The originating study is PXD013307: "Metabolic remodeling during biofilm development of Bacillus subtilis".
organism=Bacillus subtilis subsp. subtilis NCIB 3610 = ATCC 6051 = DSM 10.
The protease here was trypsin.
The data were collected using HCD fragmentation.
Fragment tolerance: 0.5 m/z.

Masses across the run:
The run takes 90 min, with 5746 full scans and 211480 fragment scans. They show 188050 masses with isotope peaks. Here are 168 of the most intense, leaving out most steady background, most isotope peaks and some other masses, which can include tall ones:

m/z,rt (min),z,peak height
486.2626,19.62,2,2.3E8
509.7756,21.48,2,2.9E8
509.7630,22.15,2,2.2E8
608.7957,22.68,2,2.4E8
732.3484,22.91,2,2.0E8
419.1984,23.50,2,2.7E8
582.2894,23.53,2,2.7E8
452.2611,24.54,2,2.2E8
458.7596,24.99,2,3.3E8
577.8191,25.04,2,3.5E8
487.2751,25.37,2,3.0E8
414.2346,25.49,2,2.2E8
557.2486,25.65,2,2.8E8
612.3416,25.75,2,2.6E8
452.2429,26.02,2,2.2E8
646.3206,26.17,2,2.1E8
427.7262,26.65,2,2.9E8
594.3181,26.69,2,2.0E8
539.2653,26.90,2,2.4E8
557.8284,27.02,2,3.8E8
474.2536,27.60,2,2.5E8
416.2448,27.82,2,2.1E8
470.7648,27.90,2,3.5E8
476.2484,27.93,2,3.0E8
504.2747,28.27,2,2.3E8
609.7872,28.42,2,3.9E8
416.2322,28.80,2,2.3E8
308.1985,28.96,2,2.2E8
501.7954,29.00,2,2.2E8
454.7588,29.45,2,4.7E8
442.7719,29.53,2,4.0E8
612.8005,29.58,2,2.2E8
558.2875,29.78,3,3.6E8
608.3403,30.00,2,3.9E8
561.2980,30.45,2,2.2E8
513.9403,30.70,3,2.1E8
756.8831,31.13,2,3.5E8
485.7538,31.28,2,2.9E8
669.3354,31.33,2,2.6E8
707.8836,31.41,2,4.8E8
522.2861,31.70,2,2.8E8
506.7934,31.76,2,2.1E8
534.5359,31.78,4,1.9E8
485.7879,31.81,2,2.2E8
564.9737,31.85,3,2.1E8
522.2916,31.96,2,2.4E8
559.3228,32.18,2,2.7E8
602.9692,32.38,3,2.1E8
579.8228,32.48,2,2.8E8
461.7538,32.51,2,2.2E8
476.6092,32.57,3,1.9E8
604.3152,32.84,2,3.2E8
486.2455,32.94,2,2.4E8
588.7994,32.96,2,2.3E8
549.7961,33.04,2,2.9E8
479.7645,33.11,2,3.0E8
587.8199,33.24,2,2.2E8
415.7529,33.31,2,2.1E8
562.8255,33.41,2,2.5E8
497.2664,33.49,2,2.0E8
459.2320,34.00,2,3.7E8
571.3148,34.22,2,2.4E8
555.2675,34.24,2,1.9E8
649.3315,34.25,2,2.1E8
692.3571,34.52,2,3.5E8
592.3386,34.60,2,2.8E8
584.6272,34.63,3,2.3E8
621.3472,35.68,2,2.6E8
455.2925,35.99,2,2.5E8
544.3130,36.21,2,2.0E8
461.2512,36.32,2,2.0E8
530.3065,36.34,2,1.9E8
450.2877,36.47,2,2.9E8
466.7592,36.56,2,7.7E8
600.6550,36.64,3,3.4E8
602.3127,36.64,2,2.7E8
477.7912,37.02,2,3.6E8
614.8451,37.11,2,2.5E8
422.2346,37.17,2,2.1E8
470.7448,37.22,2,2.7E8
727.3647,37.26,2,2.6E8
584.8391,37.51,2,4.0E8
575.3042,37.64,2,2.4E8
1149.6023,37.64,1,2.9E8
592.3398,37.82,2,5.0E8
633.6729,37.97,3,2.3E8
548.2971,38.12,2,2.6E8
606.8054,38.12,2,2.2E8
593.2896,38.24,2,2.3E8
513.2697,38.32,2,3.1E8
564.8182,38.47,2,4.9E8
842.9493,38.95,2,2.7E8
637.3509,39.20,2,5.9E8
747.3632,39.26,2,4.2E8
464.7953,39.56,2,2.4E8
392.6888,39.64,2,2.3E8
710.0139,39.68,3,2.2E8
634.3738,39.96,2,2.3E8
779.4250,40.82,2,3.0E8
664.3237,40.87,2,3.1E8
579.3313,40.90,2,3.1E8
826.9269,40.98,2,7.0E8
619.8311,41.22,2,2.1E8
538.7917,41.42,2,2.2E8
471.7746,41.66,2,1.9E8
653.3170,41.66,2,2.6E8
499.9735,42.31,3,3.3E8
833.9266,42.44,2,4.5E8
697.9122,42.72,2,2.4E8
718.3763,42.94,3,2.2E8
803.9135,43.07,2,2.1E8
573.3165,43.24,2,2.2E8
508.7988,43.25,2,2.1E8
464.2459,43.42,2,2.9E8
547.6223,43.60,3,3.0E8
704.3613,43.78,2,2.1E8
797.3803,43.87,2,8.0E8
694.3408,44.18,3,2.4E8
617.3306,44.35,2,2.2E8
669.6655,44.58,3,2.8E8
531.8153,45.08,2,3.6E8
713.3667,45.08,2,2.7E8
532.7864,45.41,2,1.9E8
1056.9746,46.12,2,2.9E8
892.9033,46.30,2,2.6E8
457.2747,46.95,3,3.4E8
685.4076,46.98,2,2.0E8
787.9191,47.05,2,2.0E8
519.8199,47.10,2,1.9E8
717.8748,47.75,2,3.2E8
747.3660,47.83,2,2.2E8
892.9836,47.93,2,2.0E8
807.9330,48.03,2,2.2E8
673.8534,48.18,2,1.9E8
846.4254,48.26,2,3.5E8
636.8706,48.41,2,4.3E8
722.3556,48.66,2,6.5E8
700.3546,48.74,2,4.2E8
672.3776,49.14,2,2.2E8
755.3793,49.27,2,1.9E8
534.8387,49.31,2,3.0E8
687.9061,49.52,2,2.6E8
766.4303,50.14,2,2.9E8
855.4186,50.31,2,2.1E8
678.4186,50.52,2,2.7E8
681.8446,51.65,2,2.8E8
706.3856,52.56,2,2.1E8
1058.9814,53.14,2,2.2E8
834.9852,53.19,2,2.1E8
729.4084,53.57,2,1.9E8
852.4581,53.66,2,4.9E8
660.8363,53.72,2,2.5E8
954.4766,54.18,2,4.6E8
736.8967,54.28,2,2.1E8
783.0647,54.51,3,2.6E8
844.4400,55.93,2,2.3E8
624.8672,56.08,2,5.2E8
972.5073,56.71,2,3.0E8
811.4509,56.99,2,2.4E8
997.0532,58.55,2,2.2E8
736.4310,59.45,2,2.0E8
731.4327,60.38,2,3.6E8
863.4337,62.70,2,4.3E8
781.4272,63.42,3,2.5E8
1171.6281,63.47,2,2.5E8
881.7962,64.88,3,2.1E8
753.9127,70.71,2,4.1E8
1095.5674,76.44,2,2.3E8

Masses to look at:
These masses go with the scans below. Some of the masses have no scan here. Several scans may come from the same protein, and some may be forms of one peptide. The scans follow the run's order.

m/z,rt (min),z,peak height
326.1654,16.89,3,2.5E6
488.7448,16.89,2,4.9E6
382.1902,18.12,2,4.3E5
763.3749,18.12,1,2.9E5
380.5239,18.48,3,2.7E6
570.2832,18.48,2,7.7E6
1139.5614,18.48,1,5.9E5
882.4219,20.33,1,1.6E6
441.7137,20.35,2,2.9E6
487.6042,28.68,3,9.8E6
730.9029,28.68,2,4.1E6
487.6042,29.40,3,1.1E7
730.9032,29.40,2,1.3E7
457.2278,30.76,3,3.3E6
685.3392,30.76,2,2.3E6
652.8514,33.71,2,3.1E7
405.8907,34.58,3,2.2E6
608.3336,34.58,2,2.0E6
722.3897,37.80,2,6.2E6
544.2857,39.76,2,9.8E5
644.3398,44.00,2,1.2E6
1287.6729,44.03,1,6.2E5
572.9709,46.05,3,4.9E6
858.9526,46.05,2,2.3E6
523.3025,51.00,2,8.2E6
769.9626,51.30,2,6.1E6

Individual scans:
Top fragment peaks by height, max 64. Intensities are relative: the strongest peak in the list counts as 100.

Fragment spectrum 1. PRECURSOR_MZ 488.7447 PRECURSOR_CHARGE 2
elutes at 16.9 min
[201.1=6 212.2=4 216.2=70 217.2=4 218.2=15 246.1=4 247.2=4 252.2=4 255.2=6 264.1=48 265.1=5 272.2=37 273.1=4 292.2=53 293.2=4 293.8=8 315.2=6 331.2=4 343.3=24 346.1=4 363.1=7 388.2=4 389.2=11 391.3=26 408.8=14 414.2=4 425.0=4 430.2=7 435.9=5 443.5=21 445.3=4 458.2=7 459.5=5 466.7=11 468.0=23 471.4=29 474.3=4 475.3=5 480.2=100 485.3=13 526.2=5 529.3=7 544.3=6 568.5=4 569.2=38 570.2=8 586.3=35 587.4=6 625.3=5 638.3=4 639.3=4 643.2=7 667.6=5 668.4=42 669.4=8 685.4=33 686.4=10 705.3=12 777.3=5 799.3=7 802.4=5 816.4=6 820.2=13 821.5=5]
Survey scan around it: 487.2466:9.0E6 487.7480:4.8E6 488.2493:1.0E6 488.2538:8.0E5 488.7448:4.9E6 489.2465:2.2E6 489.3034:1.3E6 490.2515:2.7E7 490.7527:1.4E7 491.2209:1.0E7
Hits:
1) C[Carbamidomethyl]MVTGRPR | 99%
Protein: Small ribosomal subunit protein uS14A (rpsN2, O31587)
Peak assignments: 272.2: y2, 485.3: y4, 586.3: y5, 685.4: y6, 343.3: y6++, 408.8: y7++, 292.2: b2, 391.3: b3, 705.3: b6, 802.4: b7, 255.2: y2-NH3, 568.5: y5-H2O, 474.3: b4-H2O, 264.1: a2, 363.1: a3, 480.2: parent-H2O++, 587.4: y5 isotope, 686.4: y6 isotope

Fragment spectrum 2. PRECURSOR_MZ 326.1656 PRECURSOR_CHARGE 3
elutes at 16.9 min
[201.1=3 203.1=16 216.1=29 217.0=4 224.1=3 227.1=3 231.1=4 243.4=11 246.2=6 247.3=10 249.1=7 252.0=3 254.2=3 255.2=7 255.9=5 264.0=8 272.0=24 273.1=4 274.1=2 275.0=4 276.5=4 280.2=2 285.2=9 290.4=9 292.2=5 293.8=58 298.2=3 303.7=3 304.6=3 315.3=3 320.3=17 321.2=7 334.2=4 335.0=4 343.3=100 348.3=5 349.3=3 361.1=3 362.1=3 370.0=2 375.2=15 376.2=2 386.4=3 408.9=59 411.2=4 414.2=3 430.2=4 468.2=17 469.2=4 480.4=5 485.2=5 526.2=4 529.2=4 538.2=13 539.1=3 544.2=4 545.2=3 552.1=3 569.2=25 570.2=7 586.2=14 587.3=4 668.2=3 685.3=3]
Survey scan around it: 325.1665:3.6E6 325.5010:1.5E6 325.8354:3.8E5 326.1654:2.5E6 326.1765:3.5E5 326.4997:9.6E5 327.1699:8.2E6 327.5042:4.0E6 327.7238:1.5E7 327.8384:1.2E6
Same neutral mass as scan 1, at another charge and at about the same time. Shared peaks include that scan's y2, y4, y5, y6, y6++ and y7++.
Hits:
1) C[Carbamidomethyl]MVTGRPR | 99%
Protein: Small ribosomal subunit protein uS14A (rpsN2, O31587)
Peak assignments: 272.0: y2, 485.2: y4, 243.4: y4++, 586.2: y5, 293.8: y5++, 685.3: y6, 343.3: y6++, 408.9: y7++, 468.2: y4-NH3, 569.2: y5-NH3, 264.0: a2, 320.3: parent-H2O+++, 469.2: y4-NH3 isotope, 570.2: y5-NH3 isotope, 587.3: y5 isotope

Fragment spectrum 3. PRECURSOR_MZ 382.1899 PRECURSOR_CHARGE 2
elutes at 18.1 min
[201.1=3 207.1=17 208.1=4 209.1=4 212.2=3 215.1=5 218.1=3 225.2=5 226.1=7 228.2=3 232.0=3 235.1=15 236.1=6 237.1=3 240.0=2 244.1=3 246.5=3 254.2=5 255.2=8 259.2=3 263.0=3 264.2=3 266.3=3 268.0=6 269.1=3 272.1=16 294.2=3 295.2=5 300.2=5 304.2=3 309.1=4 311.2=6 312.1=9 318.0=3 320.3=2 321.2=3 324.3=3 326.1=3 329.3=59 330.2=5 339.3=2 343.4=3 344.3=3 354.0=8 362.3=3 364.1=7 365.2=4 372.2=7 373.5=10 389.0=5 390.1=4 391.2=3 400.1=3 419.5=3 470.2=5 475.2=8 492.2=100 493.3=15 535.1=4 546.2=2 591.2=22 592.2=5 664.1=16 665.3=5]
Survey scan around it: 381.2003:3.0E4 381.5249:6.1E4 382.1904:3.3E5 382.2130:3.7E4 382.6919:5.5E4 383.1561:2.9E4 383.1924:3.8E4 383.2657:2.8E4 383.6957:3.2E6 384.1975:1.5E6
Hits:
1) GDVYGPR | 99%
Protein: Probable xanthine dehydrogenase subunit D (pucD, O32144)
Peak assignments: 329.3: y3, 591.2: y5, 312.1: y3-NH3, 244.1: a3, 272.1: b3 or y2, 492.2: y4 or b5, 592.2: y5 isotope

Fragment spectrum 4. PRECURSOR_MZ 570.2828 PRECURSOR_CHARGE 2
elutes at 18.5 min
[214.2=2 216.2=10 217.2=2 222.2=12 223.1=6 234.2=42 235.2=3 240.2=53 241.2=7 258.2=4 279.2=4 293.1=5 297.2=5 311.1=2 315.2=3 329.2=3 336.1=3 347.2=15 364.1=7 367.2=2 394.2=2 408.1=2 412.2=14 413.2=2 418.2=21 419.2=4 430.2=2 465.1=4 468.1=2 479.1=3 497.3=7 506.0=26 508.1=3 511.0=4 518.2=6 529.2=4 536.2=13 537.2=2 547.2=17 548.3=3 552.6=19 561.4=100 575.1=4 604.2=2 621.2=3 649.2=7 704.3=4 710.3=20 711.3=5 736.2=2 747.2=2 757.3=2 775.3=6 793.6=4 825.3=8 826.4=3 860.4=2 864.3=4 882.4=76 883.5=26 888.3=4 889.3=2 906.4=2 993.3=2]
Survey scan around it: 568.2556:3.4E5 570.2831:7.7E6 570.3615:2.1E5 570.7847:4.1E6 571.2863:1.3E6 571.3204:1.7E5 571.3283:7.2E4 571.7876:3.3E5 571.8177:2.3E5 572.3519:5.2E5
Hits:
1) EKGDYEALSK | 99%
Protein: Small ribosomal subunit protein uS14A (rpsN2, O31587)
Peak assignments: 234.2: y2, 347.2: y3, 418.2: y4, 547.2: y5, 710.3: y6, 825.3: y7, 882.4: y8, 506.0: y9++, 258.2: b2, 315.2: b3, 430.2: b4, 906.4: b8, 329.2: y3-H2O, 529.2: y5-H2O, 864.3: y8-H2O, 240.2: b2-H2O, 412.2: b4-H2O, 575.1: b5-H2O, 704.3: b6-H2O, 775.3: b7-H2O, 888.3: b8-H2O, 561.4: parent-H2O++, 419.2: y4 isotope, 548.3: y5 isotope, 711.3: y6 isotope, 826.4: y7 isotope, 883.5: y8 isotope

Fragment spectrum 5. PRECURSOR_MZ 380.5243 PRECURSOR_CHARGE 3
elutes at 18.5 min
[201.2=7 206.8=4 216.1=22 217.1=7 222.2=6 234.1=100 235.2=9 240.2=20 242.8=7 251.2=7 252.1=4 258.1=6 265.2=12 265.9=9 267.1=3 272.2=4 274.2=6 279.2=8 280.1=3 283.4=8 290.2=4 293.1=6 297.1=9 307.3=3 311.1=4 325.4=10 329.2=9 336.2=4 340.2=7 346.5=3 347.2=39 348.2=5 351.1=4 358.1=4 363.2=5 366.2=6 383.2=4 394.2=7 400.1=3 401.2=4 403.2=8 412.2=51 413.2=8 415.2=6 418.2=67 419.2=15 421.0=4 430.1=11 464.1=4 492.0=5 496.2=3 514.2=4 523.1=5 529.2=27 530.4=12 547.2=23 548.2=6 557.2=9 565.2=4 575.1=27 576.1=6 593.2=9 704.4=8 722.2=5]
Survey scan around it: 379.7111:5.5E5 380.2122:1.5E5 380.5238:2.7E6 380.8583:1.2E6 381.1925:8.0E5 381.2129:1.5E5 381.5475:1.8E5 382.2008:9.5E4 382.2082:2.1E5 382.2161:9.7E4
The same neutral mass as scan 4, in a different charge state and at about the same time. Shared peaks include scan 4's b2, b4, y2, y3, y4 and y5.
Hits:
1) EKGDYEALSK | 99%
Protein: Small ribosomal subunit protein uS14A (rpsN2, O31587)
Peak assignments: 234.1: y2, 347.2: y3, 418.2: y4, 547.2: y5, 258.1: b2, 430.1: b4, 593.2: b5, 722.2: b6, 216.1: y2-H2O, 329.2: y3-H2O, 529.2: y5-H2O, 265.2: y5-H2O++, 240.2: b2-H2O, 412.2: b4-H2O, 297.1: b5++ or b3-H2O, 419.2: y4 isotope, 530.4: y5-H2O isotope, 548.2: y5 isotope

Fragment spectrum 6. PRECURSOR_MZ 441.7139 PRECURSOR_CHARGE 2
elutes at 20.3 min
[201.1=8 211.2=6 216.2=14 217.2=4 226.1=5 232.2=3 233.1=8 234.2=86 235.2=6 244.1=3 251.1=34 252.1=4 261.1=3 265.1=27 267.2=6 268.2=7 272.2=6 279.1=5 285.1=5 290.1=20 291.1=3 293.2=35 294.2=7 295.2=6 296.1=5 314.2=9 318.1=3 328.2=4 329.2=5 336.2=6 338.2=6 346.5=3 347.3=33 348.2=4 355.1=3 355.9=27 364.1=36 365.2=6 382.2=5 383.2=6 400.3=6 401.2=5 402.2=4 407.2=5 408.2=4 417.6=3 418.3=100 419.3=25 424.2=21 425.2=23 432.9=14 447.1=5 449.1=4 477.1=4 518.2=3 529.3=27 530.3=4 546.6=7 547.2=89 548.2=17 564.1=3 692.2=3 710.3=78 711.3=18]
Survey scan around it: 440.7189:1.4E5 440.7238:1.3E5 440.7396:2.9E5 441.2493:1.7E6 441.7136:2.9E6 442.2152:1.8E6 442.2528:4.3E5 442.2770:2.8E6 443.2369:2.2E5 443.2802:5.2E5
Against scan 4, this peptide measures about 257.14 Da lighter. The peaks in common include scan 4's y2, y3, y4, y5 and y6.
Hits:
1) GDYEALSK | 99%
Protein: Small ribosomal subunit protein uS14A (rpsN2, O31587)
Peak assignments: 234.2: y2, 347.3: y3, 418.3: y4, 547.2: y5, 710.3: y6, 355.9: y6++, 336.2: b3, 216.2: y2-H2O, 329.2: y3-H2O, 400.3: y4-H2O, 529.3: y5-H2O, 265.1: y5-H2O++, 318.1: b3-H2O, 447.1: b4-H2O, 518.2: b5-H2O, 432.9: parent-H2O++, 419.3: y4 isotope, 548.2: y5 isotope, 711.3: y6 isotope

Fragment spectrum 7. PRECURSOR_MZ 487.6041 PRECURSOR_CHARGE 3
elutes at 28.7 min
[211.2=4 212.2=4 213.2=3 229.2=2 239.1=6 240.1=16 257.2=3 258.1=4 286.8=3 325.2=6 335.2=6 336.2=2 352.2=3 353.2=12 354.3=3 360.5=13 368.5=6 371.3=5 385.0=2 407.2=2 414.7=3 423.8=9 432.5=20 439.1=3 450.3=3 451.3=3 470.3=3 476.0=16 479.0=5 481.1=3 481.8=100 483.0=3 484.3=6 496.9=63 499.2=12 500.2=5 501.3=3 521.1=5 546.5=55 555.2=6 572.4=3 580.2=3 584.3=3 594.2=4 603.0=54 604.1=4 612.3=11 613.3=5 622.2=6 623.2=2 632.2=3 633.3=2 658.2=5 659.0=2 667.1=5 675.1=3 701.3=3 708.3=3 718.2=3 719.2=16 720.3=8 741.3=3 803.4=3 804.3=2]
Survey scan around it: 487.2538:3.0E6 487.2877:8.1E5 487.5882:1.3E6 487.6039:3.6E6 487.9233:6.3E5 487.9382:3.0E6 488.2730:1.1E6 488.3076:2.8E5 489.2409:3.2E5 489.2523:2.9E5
Hits:
1) QQLVEQYAGIRR | 99%
Protein: Small ribosomal subunit protein uS14A (rpsN2, O31587)
Peak assignments: 572.4: y5, 432.5: y7++, 496.9: y8++, 546.5: y9++, 603.0: y10++, 257.2: b2, 240.1: b2-NH3, 353.2: b3-NH3, 481.8: parent-H2O+++, 354.3: b3-NH3 isotope

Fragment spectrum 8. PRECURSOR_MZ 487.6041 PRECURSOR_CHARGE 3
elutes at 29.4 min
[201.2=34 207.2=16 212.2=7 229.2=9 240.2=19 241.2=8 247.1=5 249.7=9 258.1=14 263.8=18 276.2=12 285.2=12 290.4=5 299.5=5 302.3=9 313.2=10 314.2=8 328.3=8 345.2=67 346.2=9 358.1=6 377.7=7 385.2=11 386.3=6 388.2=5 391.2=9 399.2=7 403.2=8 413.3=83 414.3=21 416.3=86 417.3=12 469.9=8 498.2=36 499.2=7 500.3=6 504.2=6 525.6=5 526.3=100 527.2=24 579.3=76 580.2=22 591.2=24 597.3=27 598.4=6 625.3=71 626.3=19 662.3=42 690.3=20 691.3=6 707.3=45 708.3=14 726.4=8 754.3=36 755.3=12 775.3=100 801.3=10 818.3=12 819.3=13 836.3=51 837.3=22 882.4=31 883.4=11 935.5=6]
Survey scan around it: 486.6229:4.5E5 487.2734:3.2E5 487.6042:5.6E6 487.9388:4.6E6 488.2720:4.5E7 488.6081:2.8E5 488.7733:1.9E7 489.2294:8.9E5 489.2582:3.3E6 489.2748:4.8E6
Hits:
1) RQQLVEQYAGIR | 99%
Protein: Small ribosomal subunit protein uS14A (rpsN2, O31587)
Peak assignments: 345.2: y3, 416.3: y4, 579.3: y5, 707.3: y6, 836.3: y7, 935.5: y8, 285.2: b2, 413.3: b3, 207.2: b3++, 526.3: b4, 263.8: b4++, 625.3: b5, 313.2: b5++, 754.3: b6, 377.7: b6++, 882.4: b7, 399.2: y4-NH3, 690.3: y6-NH3, 818.3: y7-H2O, 385.2: a3, 597.3: a5, 414.3: b3 isotope, 417.3: y4 isotope, 527.2: b4 isotope, 580.2: y5 isotope, 626.3: b5 isotope, 691.3: y6-NH3 isotope, 708.3: y6 isotope, 755.3: b6 isotope, 837.3: y7 isotope, 883.4: b7 isotope

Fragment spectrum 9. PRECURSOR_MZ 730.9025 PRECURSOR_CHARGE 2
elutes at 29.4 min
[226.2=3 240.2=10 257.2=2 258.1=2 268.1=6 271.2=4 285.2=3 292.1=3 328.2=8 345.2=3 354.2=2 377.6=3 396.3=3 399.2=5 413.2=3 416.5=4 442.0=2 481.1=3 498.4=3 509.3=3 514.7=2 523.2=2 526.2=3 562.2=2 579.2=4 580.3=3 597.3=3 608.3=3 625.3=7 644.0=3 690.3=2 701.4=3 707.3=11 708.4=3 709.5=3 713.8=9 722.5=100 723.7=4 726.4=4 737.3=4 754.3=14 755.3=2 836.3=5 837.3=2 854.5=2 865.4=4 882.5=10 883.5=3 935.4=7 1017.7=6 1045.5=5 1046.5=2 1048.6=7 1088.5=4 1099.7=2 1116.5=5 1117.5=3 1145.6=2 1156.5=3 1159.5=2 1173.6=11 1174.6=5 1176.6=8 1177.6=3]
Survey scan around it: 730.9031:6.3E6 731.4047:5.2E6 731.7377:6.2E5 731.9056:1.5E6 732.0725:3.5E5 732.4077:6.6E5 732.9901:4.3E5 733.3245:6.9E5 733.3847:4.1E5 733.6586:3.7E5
Same neutral mass as scan 8, at another charge and at about the same time. The peaks in common include scan 8's b5, b6, b7, y3, y5, y6, y7 and y8.
Hits:
1) RQQLVEQYAGIR | 99%
Protein: Small ribosomal subunit protein uS14A (rpsN2, O31587)
Peak assignments: 345.2: y3, 579.2: y5, 707.3: y6, 354.2: y6++, 836.3: y7, 935.4: y8, 1048.6: y9, 1176.6: y10, 285.2: b2, 413.2: b3, 526.2: b4, 625.3: b5, 754.3: b6, 882.5: b7, 1045.5: b8, 1116.5: b9, 1173.6: b10, 271.2: y2-NH3, 328.2: y3-NH3, 399.2: y4-NH3, 562.2: y5-NH3, 690.3: y6-NH3, 1159.5: y10-NH3, 268.1: b2-NH3, 396.3: b3-NH3, 509.3: b4-NH3, 608.3: b5-NH3, 737.3: b6-NH3, 865.4: b7-NH3, 1156.5: b10-NH3, 257.2: a2, 597.3: a5, 726.4: a6, 854.5: a7, 1088.5: a9, 1145.6: a10, 708.4: y6 isotope, 755.3: b6 isotope, 837.3: y7 isotope, 883.5: b7 isotope, 1046.5: b8 isotope, 1117.5: b9 isotope, 1174.6: b10 isotope, 1177.6: y10 isotope

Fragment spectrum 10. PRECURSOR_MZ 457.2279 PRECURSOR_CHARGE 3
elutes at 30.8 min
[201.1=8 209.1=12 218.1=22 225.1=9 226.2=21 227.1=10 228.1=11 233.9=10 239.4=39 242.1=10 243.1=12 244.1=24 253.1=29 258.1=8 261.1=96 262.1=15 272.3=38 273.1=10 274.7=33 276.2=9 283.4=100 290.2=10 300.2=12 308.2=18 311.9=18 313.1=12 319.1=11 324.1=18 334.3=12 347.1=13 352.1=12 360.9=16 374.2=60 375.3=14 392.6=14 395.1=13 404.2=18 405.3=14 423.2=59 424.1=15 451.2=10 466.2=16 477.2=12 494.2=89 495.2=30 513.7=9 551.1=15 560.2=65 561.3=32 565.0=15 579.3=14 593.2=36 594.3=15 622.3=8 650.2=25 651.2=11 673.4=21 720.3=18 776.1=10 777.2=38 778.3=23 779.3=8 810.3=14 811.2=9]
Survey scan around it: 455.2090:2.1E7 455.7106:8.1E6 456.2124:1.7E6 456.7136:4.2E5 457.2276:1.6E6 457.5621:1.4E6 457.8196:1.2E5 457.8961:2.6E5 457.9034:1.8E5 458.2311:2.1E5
Hits:
1) AVHDAVGC[Carbamidomethyl]WINK | 99%
Protein: Probable xanthine dehydrogenase subunit D (pucD, O32144)
Peak assignments: 261.1: y2, 374.2: y3, 560.2: y4, 720.3: y5, 777.2: y6, 308.2: b3, 423.2: b4, 494.2: b5, 593.2: b6, 810.3: b8, 243.1: y2-H2O, 244.1: y2-NH3, 290.2: b3-H2O, 650.2: b7 or y11++, 375.3: y3 isotope, 424.1: b4 isotope, 495.2: b5 isotope, 561.3: y4 isotope, 594.3: b6 isotope, 778.3: y6 isotope, 811.2: b8 isotope

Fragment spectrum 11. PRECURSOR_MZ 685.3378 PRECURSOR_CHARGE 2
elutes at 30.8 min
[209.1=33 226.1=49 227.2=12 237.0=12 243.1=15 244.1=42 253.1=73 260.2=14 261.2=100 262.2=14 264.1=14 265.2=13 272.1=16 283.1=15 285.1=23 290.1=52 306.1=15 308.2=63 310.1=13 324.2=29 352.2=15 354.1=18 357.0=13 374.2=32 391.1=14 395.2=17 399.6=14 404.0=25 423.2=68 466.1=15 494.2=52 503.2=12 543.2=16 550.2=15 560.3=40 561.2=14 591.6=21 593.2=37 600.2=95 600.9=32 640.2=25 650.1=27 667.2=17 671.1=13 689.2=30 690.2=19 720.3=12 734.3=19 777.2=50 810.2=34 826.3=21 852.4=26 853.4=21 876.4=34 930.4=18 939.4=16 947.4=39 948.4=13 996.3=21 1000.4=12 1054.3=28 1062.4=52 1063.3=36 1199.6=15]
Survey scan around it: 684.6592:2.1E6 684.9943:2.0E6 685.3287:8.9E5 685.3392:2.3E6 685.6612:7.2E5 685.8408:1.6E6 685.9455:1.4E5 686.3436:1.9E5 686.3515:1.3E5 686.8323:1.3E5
The same neutral mass as scan 10, at another charge and at about the same time. Shared peaks include scan 10's b5, b6, b8, y2, y3, y4, y5 and y6.
Hits:
1) AVHDAVGC[Carbamidomethyl]WINK | 99%
Protein: Probable xanthine dehydrogenase subunit D (pucD, O32144)
Peak assignments: 261.2: y2, 374.2: y3, 560.3: y4, 720.3: y5, 777.2: y6, 876.4: y7, 947.4: y8, 1062.4: y9, 1199.6: y10, 600.2: y10++, 308.2: b3, 423.2: b4, 494.2: b5, 593.2: b6, 810.2: b8, 996.3: b9, 243.1: y2-H2O, 930.4: y8-NH3, 290.1: b3-H2O, 395.2: a4, 466.1: a5, 561.2: y4 isotope, 948.4: y8 isotope, 1063.3: y9 isotope

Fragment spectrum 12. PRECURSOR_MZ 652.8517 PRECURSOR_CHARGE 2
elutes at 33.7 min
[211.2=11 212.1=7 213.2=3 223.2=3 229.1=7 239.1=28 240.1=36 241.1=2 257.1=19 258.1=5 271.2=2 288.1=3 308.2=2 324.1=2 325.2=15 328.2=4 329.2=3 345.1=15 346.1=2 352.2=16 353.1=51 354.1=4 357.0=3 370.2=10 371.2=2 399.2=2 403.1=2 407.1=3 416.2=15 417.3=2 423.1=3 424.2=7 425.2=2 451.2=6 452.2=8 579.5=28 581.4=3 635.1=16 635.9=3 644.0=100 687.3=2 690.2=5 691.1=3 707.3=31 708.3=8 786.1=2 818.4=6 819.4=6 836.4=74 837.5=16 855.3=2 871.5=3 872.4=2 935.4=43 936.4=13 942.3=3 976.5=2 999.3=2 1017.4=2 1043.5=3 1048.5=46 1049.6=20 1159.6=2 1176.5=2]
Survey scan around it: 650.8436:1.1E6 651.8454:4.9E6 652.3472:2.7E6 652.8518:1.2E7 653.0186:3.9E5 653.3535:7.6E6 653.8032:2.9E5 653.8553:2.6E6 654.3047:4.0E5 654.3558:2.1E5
Compared with scan 9, the neutral mass is about 156.10 Da lighter. Shared peaks include scan 9's y3, y6, y7, y8, y9 and y10. Shifted by that mass: scan 9's b3 to 257.1 (b2 here), b4 to 370.2 (b3 here), b10 to 1017.4 (b9 here).
Hits:
1) QQLVEQYAGIR | 99%
Protein: Small ribosomal subunit protein uS14A (rpsN2, O31587)
Peak assignments: 288.1: y2, 345.1: y3, 416.2: y4, 707.3: y6, 836.4: y7, 935.4: y8, 1048.5: y9, 1176.5: y10, 257.1: b2, 370.2: b3, 1017.4: b9, 271.2: y2-NH3, 328.2: y3-NH3, 399.2: y4-NH3, 690.2: y6-NH3, 818.4: y7-H2O, 1159.6: y10-NH3, 239.1: b2-H2O, 240.1: b2-NH3, 352.2: b3-H2O, 353.1: b3-NH3, 451.2: b4-H2O, 452.2: b4-NH3, 581.4: b5-NH3, 871.5: b7-H2O, 229.1: a2, 644.0: parent-H2O++, 371.2: b3 isotope, 417.3: y4 isotope, 691.1: y6-NH3 isotope, 837.5: y7 isotope, 936.4: y8 isotope, 1049.6: y9 isotope

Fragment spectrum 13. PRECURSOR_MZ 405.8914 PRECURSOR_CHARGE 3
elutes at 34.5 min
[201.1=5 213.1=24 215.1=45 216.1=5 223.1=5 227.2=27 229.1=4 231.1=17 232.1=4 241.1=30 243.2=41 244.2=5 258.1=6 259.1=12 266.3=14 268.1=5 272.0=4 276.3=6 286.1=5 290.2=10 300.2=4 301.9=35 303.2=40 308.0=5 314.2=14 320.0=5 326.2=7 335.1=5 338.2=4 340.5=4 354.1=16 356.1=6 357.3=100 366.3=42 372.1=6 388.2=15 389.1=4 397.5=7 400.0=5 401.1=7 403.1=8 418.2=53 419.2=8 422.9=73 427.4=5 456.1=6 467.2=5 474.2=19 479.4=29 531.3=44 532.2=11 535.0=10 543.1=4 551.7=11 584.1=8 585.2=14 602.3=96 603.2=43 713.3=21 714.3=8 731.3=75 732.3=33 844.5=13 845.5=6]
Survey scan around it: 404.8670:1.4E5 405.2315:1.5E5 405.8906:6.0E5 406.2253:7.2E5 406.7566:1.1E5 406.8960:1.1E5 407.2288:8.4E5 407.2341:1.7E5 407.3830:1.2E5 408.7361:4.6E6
Hits:
1) EELLEAIDRK | 99%
Protein: Probable xanthine dehydrogenase subunit D (pucD, O32144)
Peak assignments: 303.2: y2, 418.2: y3, 531.3: y4, 266.3: y4++, 602.3: y5, 301.9: y5++, 731.3: y6, 366.3: y6++, 844.5: y7, 422.9: y7++, 479.4: y8++, 259.1: b2, 372.1: b3, 286.1: y2-NH3, 401.1: y3-NH3, 713.3: y6-H2O, 241.1: b2-H2O, 354.1: b3-H2O, 467.2: b4-H2O, 231.1: a2, 419.2: y3 isotope, 532.2: y4 isotope, 603.2: y5 isotope, 714.3: y6-H2O isotope, 732.3: y6 isotope, 845.5: y7 isotope

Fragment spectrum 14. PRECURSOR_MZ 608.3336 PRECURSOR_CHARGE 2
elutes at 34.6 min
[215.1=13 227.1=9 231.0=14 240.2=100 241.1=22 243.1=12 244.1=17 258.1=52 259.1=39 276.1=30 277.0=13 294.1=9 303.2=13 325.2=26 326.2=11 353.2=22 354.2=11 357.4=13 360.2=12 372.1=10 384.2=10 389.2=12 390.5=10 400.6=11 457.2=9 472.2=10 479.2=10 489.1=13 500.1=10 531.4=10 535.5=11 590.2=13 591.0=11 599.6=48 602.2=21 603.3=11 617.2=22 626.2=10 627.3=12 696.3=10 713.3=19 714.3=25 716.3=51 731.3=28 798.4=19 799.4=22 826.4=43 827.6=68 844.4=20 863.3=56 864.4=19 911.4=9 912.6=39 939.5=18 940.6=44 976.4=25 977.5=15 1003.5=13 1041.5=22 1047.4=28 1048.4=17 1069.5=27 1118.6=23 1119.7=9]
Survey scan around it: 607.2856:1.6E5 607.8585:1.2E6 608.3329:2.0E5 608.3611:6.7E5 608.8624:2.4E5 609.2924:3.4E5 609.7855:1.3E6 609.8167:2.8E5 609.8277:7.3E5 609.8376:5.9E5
Same neutral mass as scan 13, at another charge and at about the same time. Shared peaks include scan 13's b3, y2, y4, y5, y6, y7 and y8++.
Hits:
1) EELLEAIDRK | 99%
Protein: Probable xanthine dehydrogenase subunit D (pucD, O32144)
Peak assignments: 303.2: y2, 531.4: y4, 602.2: y5, 731.3: y6, 844.4: y7, 479.2: y8++, 372.1: b3, 798.4: b7, 1069.5: b9, 714.3: y6-NH3, 939.5: y8-H2O, 231.0: a2, 457.2: a4, 599.6: parent-H2O++, 603.3: y5 isotope

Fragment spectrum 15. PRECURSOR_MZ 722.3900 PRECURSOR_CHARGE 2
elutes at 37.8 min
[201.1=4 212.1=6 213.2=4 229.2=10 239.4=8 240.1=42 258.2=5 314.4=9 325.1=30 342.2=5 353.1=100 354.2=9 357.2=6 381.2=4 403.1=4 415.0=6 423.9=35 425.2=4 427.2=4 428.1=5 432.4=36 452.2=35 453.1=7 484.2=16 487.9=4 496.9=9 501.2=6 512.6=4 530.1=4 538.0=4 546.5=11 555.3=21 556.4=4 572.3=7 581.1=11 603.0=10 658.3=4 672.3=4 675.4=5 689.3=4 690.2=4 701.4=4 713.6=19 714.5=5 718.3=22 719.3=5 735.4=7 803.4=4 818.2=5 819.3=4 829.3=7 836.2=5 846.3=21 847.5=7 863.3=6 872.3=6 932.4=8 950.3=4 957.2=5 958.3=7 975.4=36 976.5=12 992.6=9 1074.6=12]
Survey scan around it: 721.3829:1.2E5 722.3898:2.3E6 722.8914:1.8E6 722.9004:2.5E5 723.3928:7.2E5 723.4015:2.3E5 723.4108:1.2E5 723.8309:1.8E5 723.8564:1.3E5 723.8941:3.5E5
Compared with scan 7, the neutral mass is about 17.03 Da lighter. Recurring here: scan 7's y5, y7++, y8++, y9++ and y10++. Moved by the same mass: scan 7's b2 to 240.1.
Hits:
1) [Gln->pyro-Glu]-QQLVEQYAGIRR | 99%
Protein: Small ribosomal subunit protein uS14A (rpsN2, O31587)
Peak assignments: 501.2: y4, 572.3: y5, 735.4: y6, 863.3: y7, 432.4: y7++, 992.6: y8, 496.9: y8++, 546.5: y9++, 603.0: y10++, 240.1: b2, 353.1: b3, 452.2: b4, 581.1: b5, 872.3: b7, 427.2: y3-NH3, 484.2: y4-NH3, 555.3: y5-NH3, 718.3: y6-NH3, 846.3: y7-NH3, 1074.6: y9-NH3, 212.1: a2, 325.1: a3, 713.6: parent-H2O++, 354.2: b3 isotope, 453.1: b4 isotope, 556.4: y5-NH3 isotope, 719.3: y6-NH3 isotope, 847.5: y7-NH3 isotope

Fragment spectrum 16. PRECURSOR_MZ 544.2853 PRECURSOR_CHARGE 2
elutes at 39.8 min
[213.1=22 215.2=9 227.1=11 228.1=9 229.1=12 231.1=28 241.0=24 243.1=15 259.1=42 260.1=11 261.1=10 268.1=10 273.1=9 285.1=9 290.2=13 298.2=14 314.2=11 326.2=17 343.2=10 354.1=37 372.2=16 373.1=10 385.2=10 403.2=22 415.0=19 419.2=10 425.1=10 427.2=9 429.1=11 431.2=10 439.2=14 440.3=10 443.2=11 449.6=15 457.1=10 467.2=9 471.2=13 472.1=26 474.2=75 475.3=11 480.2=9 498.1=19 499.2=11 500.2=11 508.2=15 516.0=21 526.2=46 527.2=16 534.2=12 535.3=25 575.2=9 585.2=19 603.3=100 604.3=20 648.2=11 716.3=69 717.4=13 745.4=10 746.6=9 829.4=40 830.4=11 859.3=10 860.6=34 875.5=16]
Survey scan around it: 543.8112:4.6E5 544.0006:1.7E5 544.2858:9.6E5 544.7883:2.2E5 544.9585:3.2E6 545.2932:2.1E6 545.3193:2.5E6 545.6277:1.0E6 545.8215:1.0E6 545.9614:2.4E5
Against scan 13, the neutral mass is about 128.10 Da lighter. Recurring here: scan 13's b2 and b3. Shifted by that mass: that scan's y3 to 290.2 (y2 here), y4 to 403.2 (y3 here), y5 to 474.2 (y4 here), y6 to 603.3 (y5 here), y7 to 716.3 (y6 here).
Hits:
1) EELLEAIDR | 99%
Protein: Probable xanthine dehydrogenase subunit D (pucD, O32144)
Peak assignments: 290.2: y2, 403.2: y3, 474.2: y4, 603.3: y5, 716.3: y6, 829.4: y7, 259.1: b2, 372.2: b3, 273.1: y2-NH3, 585.2: y5-H2O, 241.0: b2-H2O, 354.1: b3-H2O, 467.2: b4-H2O, 231.1: a2, 535.3: parent-H2O++, 475.3: y4 isotope, 604.3: y5 isotope, 717.4: y6 isotope, 830.4: y7 isotope

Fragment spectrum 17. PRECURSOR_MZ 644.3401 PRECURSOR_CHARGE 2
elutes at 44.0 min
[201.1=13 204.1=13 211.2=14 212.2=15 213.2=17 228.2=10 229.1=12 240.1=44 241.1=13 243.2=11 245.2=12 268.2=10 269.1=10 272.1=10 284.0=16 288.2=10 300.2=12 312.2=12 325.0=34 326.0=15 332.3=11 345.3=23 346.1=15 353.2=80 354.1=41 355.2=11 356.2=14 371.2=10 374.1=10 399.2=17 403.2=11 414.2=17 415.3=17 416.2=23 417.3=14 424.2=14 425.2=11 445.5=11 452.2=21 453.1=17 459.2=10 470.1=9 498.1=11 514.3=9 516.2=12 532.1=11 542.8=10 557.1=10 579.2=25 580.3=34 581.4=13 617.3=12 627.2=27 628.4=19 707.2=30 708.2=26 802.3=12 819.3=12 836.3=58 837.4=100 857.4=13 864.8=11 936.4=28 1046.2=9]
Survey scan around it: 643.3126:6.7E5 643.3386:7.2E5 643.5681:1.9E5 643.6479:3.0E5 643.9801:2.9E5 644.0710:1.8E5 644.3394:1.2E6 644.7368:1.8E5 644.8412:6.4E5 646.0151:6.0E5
Compared with scan 12, the neutral mass is about 17.02 Da lighter. The peaks in common include scan 12's y2, y3, y4, y6 and y7. Moved by the same mass: that scan's b2 to 240.1, b3 to 353.2.
Hits:
1) [Gln->pyro-Glu]-QQLVEQYAGIR | 99%
Protein: Small ribosomal subunit protein uS14A (rpsN2, O31587)
Peak assignments: 288.2: y2, 345.3: y3, 416.2: y4, 579.2: y5, 707.2: y6, 836.3: y7, 240.1: b2, 353.2: b3, 452.2: b4, 399.2: y4-NH3, 819.3: y7-NH3, 212.2: a2, 325.0: a3, 424.2: a4

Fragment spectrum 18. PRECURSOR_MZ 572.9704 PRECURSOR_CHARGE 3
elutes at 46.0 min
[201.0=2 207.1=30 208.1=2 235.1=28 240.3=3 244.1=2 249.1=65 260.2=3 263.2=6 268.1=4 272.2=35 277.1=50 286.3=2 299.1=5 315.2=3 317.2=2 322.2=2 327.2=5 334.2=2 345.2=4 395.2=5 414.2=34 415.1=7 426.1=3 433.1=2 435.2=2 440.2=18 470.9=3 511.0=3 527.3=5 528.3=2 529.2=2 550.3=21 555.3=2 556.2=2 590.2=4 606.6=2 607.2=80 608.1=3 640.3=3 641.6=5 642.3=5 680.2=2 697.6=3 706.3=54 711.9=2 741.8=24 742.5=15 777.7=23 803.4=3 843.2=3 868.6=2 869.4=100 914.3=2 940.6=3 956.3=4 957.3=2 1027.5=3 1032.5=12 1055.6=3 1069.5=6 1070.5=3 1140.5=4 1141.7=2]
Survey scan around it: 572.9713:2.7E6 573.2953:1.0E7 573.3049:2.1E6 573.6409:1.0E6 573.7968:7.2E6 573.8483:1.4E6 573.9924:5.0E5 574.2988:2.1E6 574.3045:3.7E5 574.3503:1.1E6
Hits:
1) YAAENLDHYLIPGIK | 99%
Protein: Probable xanthine dehydrogenase subunit D (pucD, O32144)
Peak assignments: 260.2: y2, 317.2: y3, 414.2: y4, 527.3: y5, 640.3: y6, 803.4: y7, 940.6: y8, 470.9: y8++, 1055.6: y9, 706.3: y12++, 741.8: y13++, 777.7: y14++, 235.1: b2, 435.2: b4, 914.3: b8, 299.1: y3-H2O, 207.1: a2, 415.1: y4 isotope

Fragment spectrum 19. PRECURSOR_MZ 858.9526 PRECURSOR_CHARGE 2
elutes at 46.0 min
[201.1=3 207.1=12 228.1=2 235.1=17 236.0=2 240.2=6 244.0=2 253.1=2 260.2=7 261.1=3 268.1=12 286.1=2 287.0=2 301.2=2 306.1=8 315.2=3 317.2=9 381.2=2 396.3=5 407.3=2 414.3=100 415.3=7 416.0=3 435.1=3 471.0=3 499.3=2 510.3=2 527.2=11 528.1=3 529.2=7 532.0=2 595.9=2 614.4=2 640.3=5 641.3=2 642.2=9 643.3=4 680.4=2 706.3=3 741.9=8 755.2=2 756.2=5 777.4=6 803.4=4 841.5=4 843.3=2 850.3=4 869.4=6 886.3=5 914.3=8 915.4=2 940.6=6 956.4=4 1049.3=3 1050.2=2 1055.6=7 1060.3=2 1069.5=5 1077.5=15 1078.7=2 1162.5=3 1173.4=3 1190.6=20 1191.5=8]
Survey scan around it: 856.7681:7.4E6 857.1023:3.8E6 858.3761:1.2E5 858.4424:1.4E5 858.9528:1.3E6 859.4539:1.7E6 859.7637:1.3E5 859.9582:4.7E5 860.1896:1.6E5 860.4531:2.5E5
The same neutral mass as scan 18, in a different charge state and at about the same time. Recurring here: scan 18's y2, y3, y4, y5, y6, y8, y9 and y13++.
Hits:
1) YAAENLDHYLIPGIK | 99%
Protein: Probable xanthine dehydrogenase subunit D (pucD, O32144)
Peak assignments: 260.2: y2, 317.2: y3, 414.3: y4, 527.2: y5, 640.3: y6, 940.6: y8, 1055.6: y9, 642.2: y11++, 741.9: y13++, 235.1: b2, 306.1: b3, 435.1: b4, 914.3: b8, 1077.5: b9, 1190.6: b10, 396.3: y4-H2O, 510.3: y5-NH3, 1173.4: b10-NH3, 207.1: a2, 1162.5: a10, 415.3: y4 isotope, 528.1: y5 isotope, 641.3: y6 isotope, 915.4: b8 isotope, 1078.7: b9 isotope, 1191.5: b10 isotope

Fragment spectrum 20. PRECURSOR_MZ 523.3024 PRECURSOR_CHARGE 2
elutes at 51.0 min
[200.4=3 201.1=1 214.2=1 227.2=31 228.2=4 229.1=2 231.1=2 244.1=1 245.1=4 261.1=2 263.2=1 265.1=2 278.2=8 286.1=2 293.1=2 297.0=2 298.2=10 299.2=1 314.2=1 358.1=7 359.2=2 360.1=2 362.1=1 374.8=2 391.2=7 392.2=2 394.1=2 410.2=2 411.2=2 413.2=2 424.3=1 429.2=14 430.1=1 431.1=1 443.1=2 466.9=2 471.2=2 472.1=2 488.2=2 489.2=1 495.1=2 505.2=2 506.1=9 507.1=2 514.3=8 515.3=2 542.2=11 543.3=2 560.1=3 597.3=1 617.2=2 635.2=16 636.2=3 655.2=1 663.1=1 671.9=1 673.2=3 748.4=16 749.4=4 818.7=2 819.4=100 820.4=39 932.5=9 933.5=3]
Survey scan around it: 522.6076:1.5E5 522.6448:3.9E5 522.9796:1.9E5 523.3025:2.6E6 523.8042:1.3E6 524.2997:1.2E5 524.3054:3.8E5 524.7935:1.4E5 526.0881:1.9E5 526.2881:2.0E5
Hits:
1) LIAIEDLMK | 99%
Protein: Probable xanthine dehydrogenase subunit D (pucD, O32144)
Peak assignments: 278.2: y2, 391.2: y3, 506.1: y4, 635.2: y5, 748.4: y6, 819.4: y7, 410.2: y7++, 932.5: y8, 466.9: y8++, 227.2: b2, 298.2: b3, 261.1: y2-NH3, 617.2: y5-H2O, 514.3: parent-H2O++, 392.2: y3 isotope, 507.1: y4 isotope, 636.2: y5 isotope, 749.4: y6 isotope, 820.4: y7 isotope, 933.5: y8 isotope

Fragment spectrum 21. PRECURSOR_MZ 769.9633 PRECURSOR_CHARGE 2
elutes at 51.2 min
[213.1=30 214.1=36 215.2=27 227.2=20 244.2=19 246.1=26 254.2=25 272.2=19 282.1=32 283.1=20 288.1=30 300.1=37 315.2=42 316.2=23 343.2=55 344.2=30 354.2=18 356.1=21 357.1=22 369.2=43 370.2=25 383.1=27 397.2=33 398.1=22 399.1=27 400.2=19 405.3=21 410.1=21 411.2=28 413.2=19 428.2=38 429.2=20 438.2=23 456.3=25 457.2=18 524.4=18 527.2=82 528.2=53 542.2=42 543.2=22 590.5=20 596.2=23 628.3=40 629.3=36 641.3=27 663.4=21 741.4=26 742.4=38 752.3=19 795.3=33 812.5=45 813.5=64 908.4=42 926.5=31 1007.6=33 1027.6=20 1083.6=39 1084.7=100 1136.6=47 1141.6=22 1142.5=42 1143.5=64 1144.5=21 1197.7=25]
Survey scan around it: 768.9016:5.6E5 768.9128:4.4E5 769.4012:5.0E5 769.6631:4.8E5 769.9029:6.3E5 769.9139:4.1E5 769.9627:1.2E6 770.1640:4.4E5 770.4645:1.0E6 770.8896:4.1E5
Hits:
1) GVGEIGTIAITPAIVK | 99%
Protein: Probable xanthine dehydrogenase subunit D (pucD, O32144)
Peak assignments: 246.1: y2, 527.2: y5, 628.3: y6, 741.4: y7, 812.5: y8, 1083.6: y11, 542.2: y11++, 663.4: y13++, 214.1: b3, 343.2: b4, 456.3: b5, 413.2: y4-NH3, 438.2: b5-H2O, 596.2: b7-H2O

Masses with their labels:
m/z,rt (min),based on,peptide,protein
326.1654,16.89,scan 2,C[Carbamidomethyl]MVTGRPR,rpsN2
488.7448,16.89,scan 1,C[Carbamidomethyl]MVTGRPR,rpsN2
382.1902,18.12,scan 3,GDVYGPR,pucD
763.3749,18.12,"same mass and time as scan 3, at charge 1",GDVYGPR,pucD
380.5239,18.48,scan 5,EKGDYEALSK,rpsN2
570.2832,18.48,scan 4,EKGDYEALSK,rpsN2
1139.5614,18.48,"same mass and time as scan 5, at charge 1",EKGDYEALSK,rpsN2
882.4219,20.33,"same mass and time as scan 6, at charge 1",GDYEALSK,rpsN2
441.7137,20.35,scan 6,GDYEALSK,rpsN2
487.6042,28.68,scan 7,QQLVEQYAGIRR,rpsN2
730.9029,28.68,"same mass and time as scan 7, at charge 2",QQLVEQYAGIRR,rpsN2
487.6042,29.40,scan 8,RQQLVEQYAGIR,rpsN2
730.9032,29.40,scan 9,RQQLVEQYAGIR,rpsN2
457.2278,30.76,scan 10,AVHDAVGC[Carbamidomethyl]WINK,pucD
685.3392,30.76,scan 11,AVHDAVGC[Carbamidomethyl]WINK,pucD
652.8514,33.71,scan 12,QQLVEQYAGIR,rpsN2
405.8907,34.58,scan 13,EELLEAIDRK,pucD
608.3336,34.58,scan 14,EELLEAIDRK,pucD
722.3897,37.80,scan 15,[Gln->pyro-Glu]-QQLVEQYAGIRR,rpsN2
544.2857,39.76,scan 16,EELLEAIDR,pucD
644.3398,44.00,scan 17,[Gln->pyro-Glu]-QQLVEQYAGIR,rpsN2
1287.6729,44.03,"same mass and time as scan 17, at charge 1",[Gln->pyro-Glu]-QQLVEQYAGIR,rpsN2
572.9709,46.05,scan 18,YAAENLDHYLIPGIK,pucD
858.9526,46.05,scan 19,YAAENLDHYLIPGIK,pucD
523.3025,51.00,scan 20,LIAIEDLMK,pucD
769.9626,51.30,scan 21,GVGEIGTIAITPAIVK,pucD

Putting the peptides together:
- Scans 1, 2, 4, 5, 6, 7, 8, 9, 12, 15 and 17: 6 peptides of Small ribosomal subunit protein uS14A (rpsN2, O31587). These scans cover residues 13-25, 29-38 and 52-59 of its 89 residues.
- Scans 3, 10, 11, 13, 14, 16, 18, 19, 20 and 21: 7 peptides of Probable xanthine dehydrogenase subunit D (pucD, O32144). These scans cover residues 660-674, 681-724 and 730-739 of its 745 residues.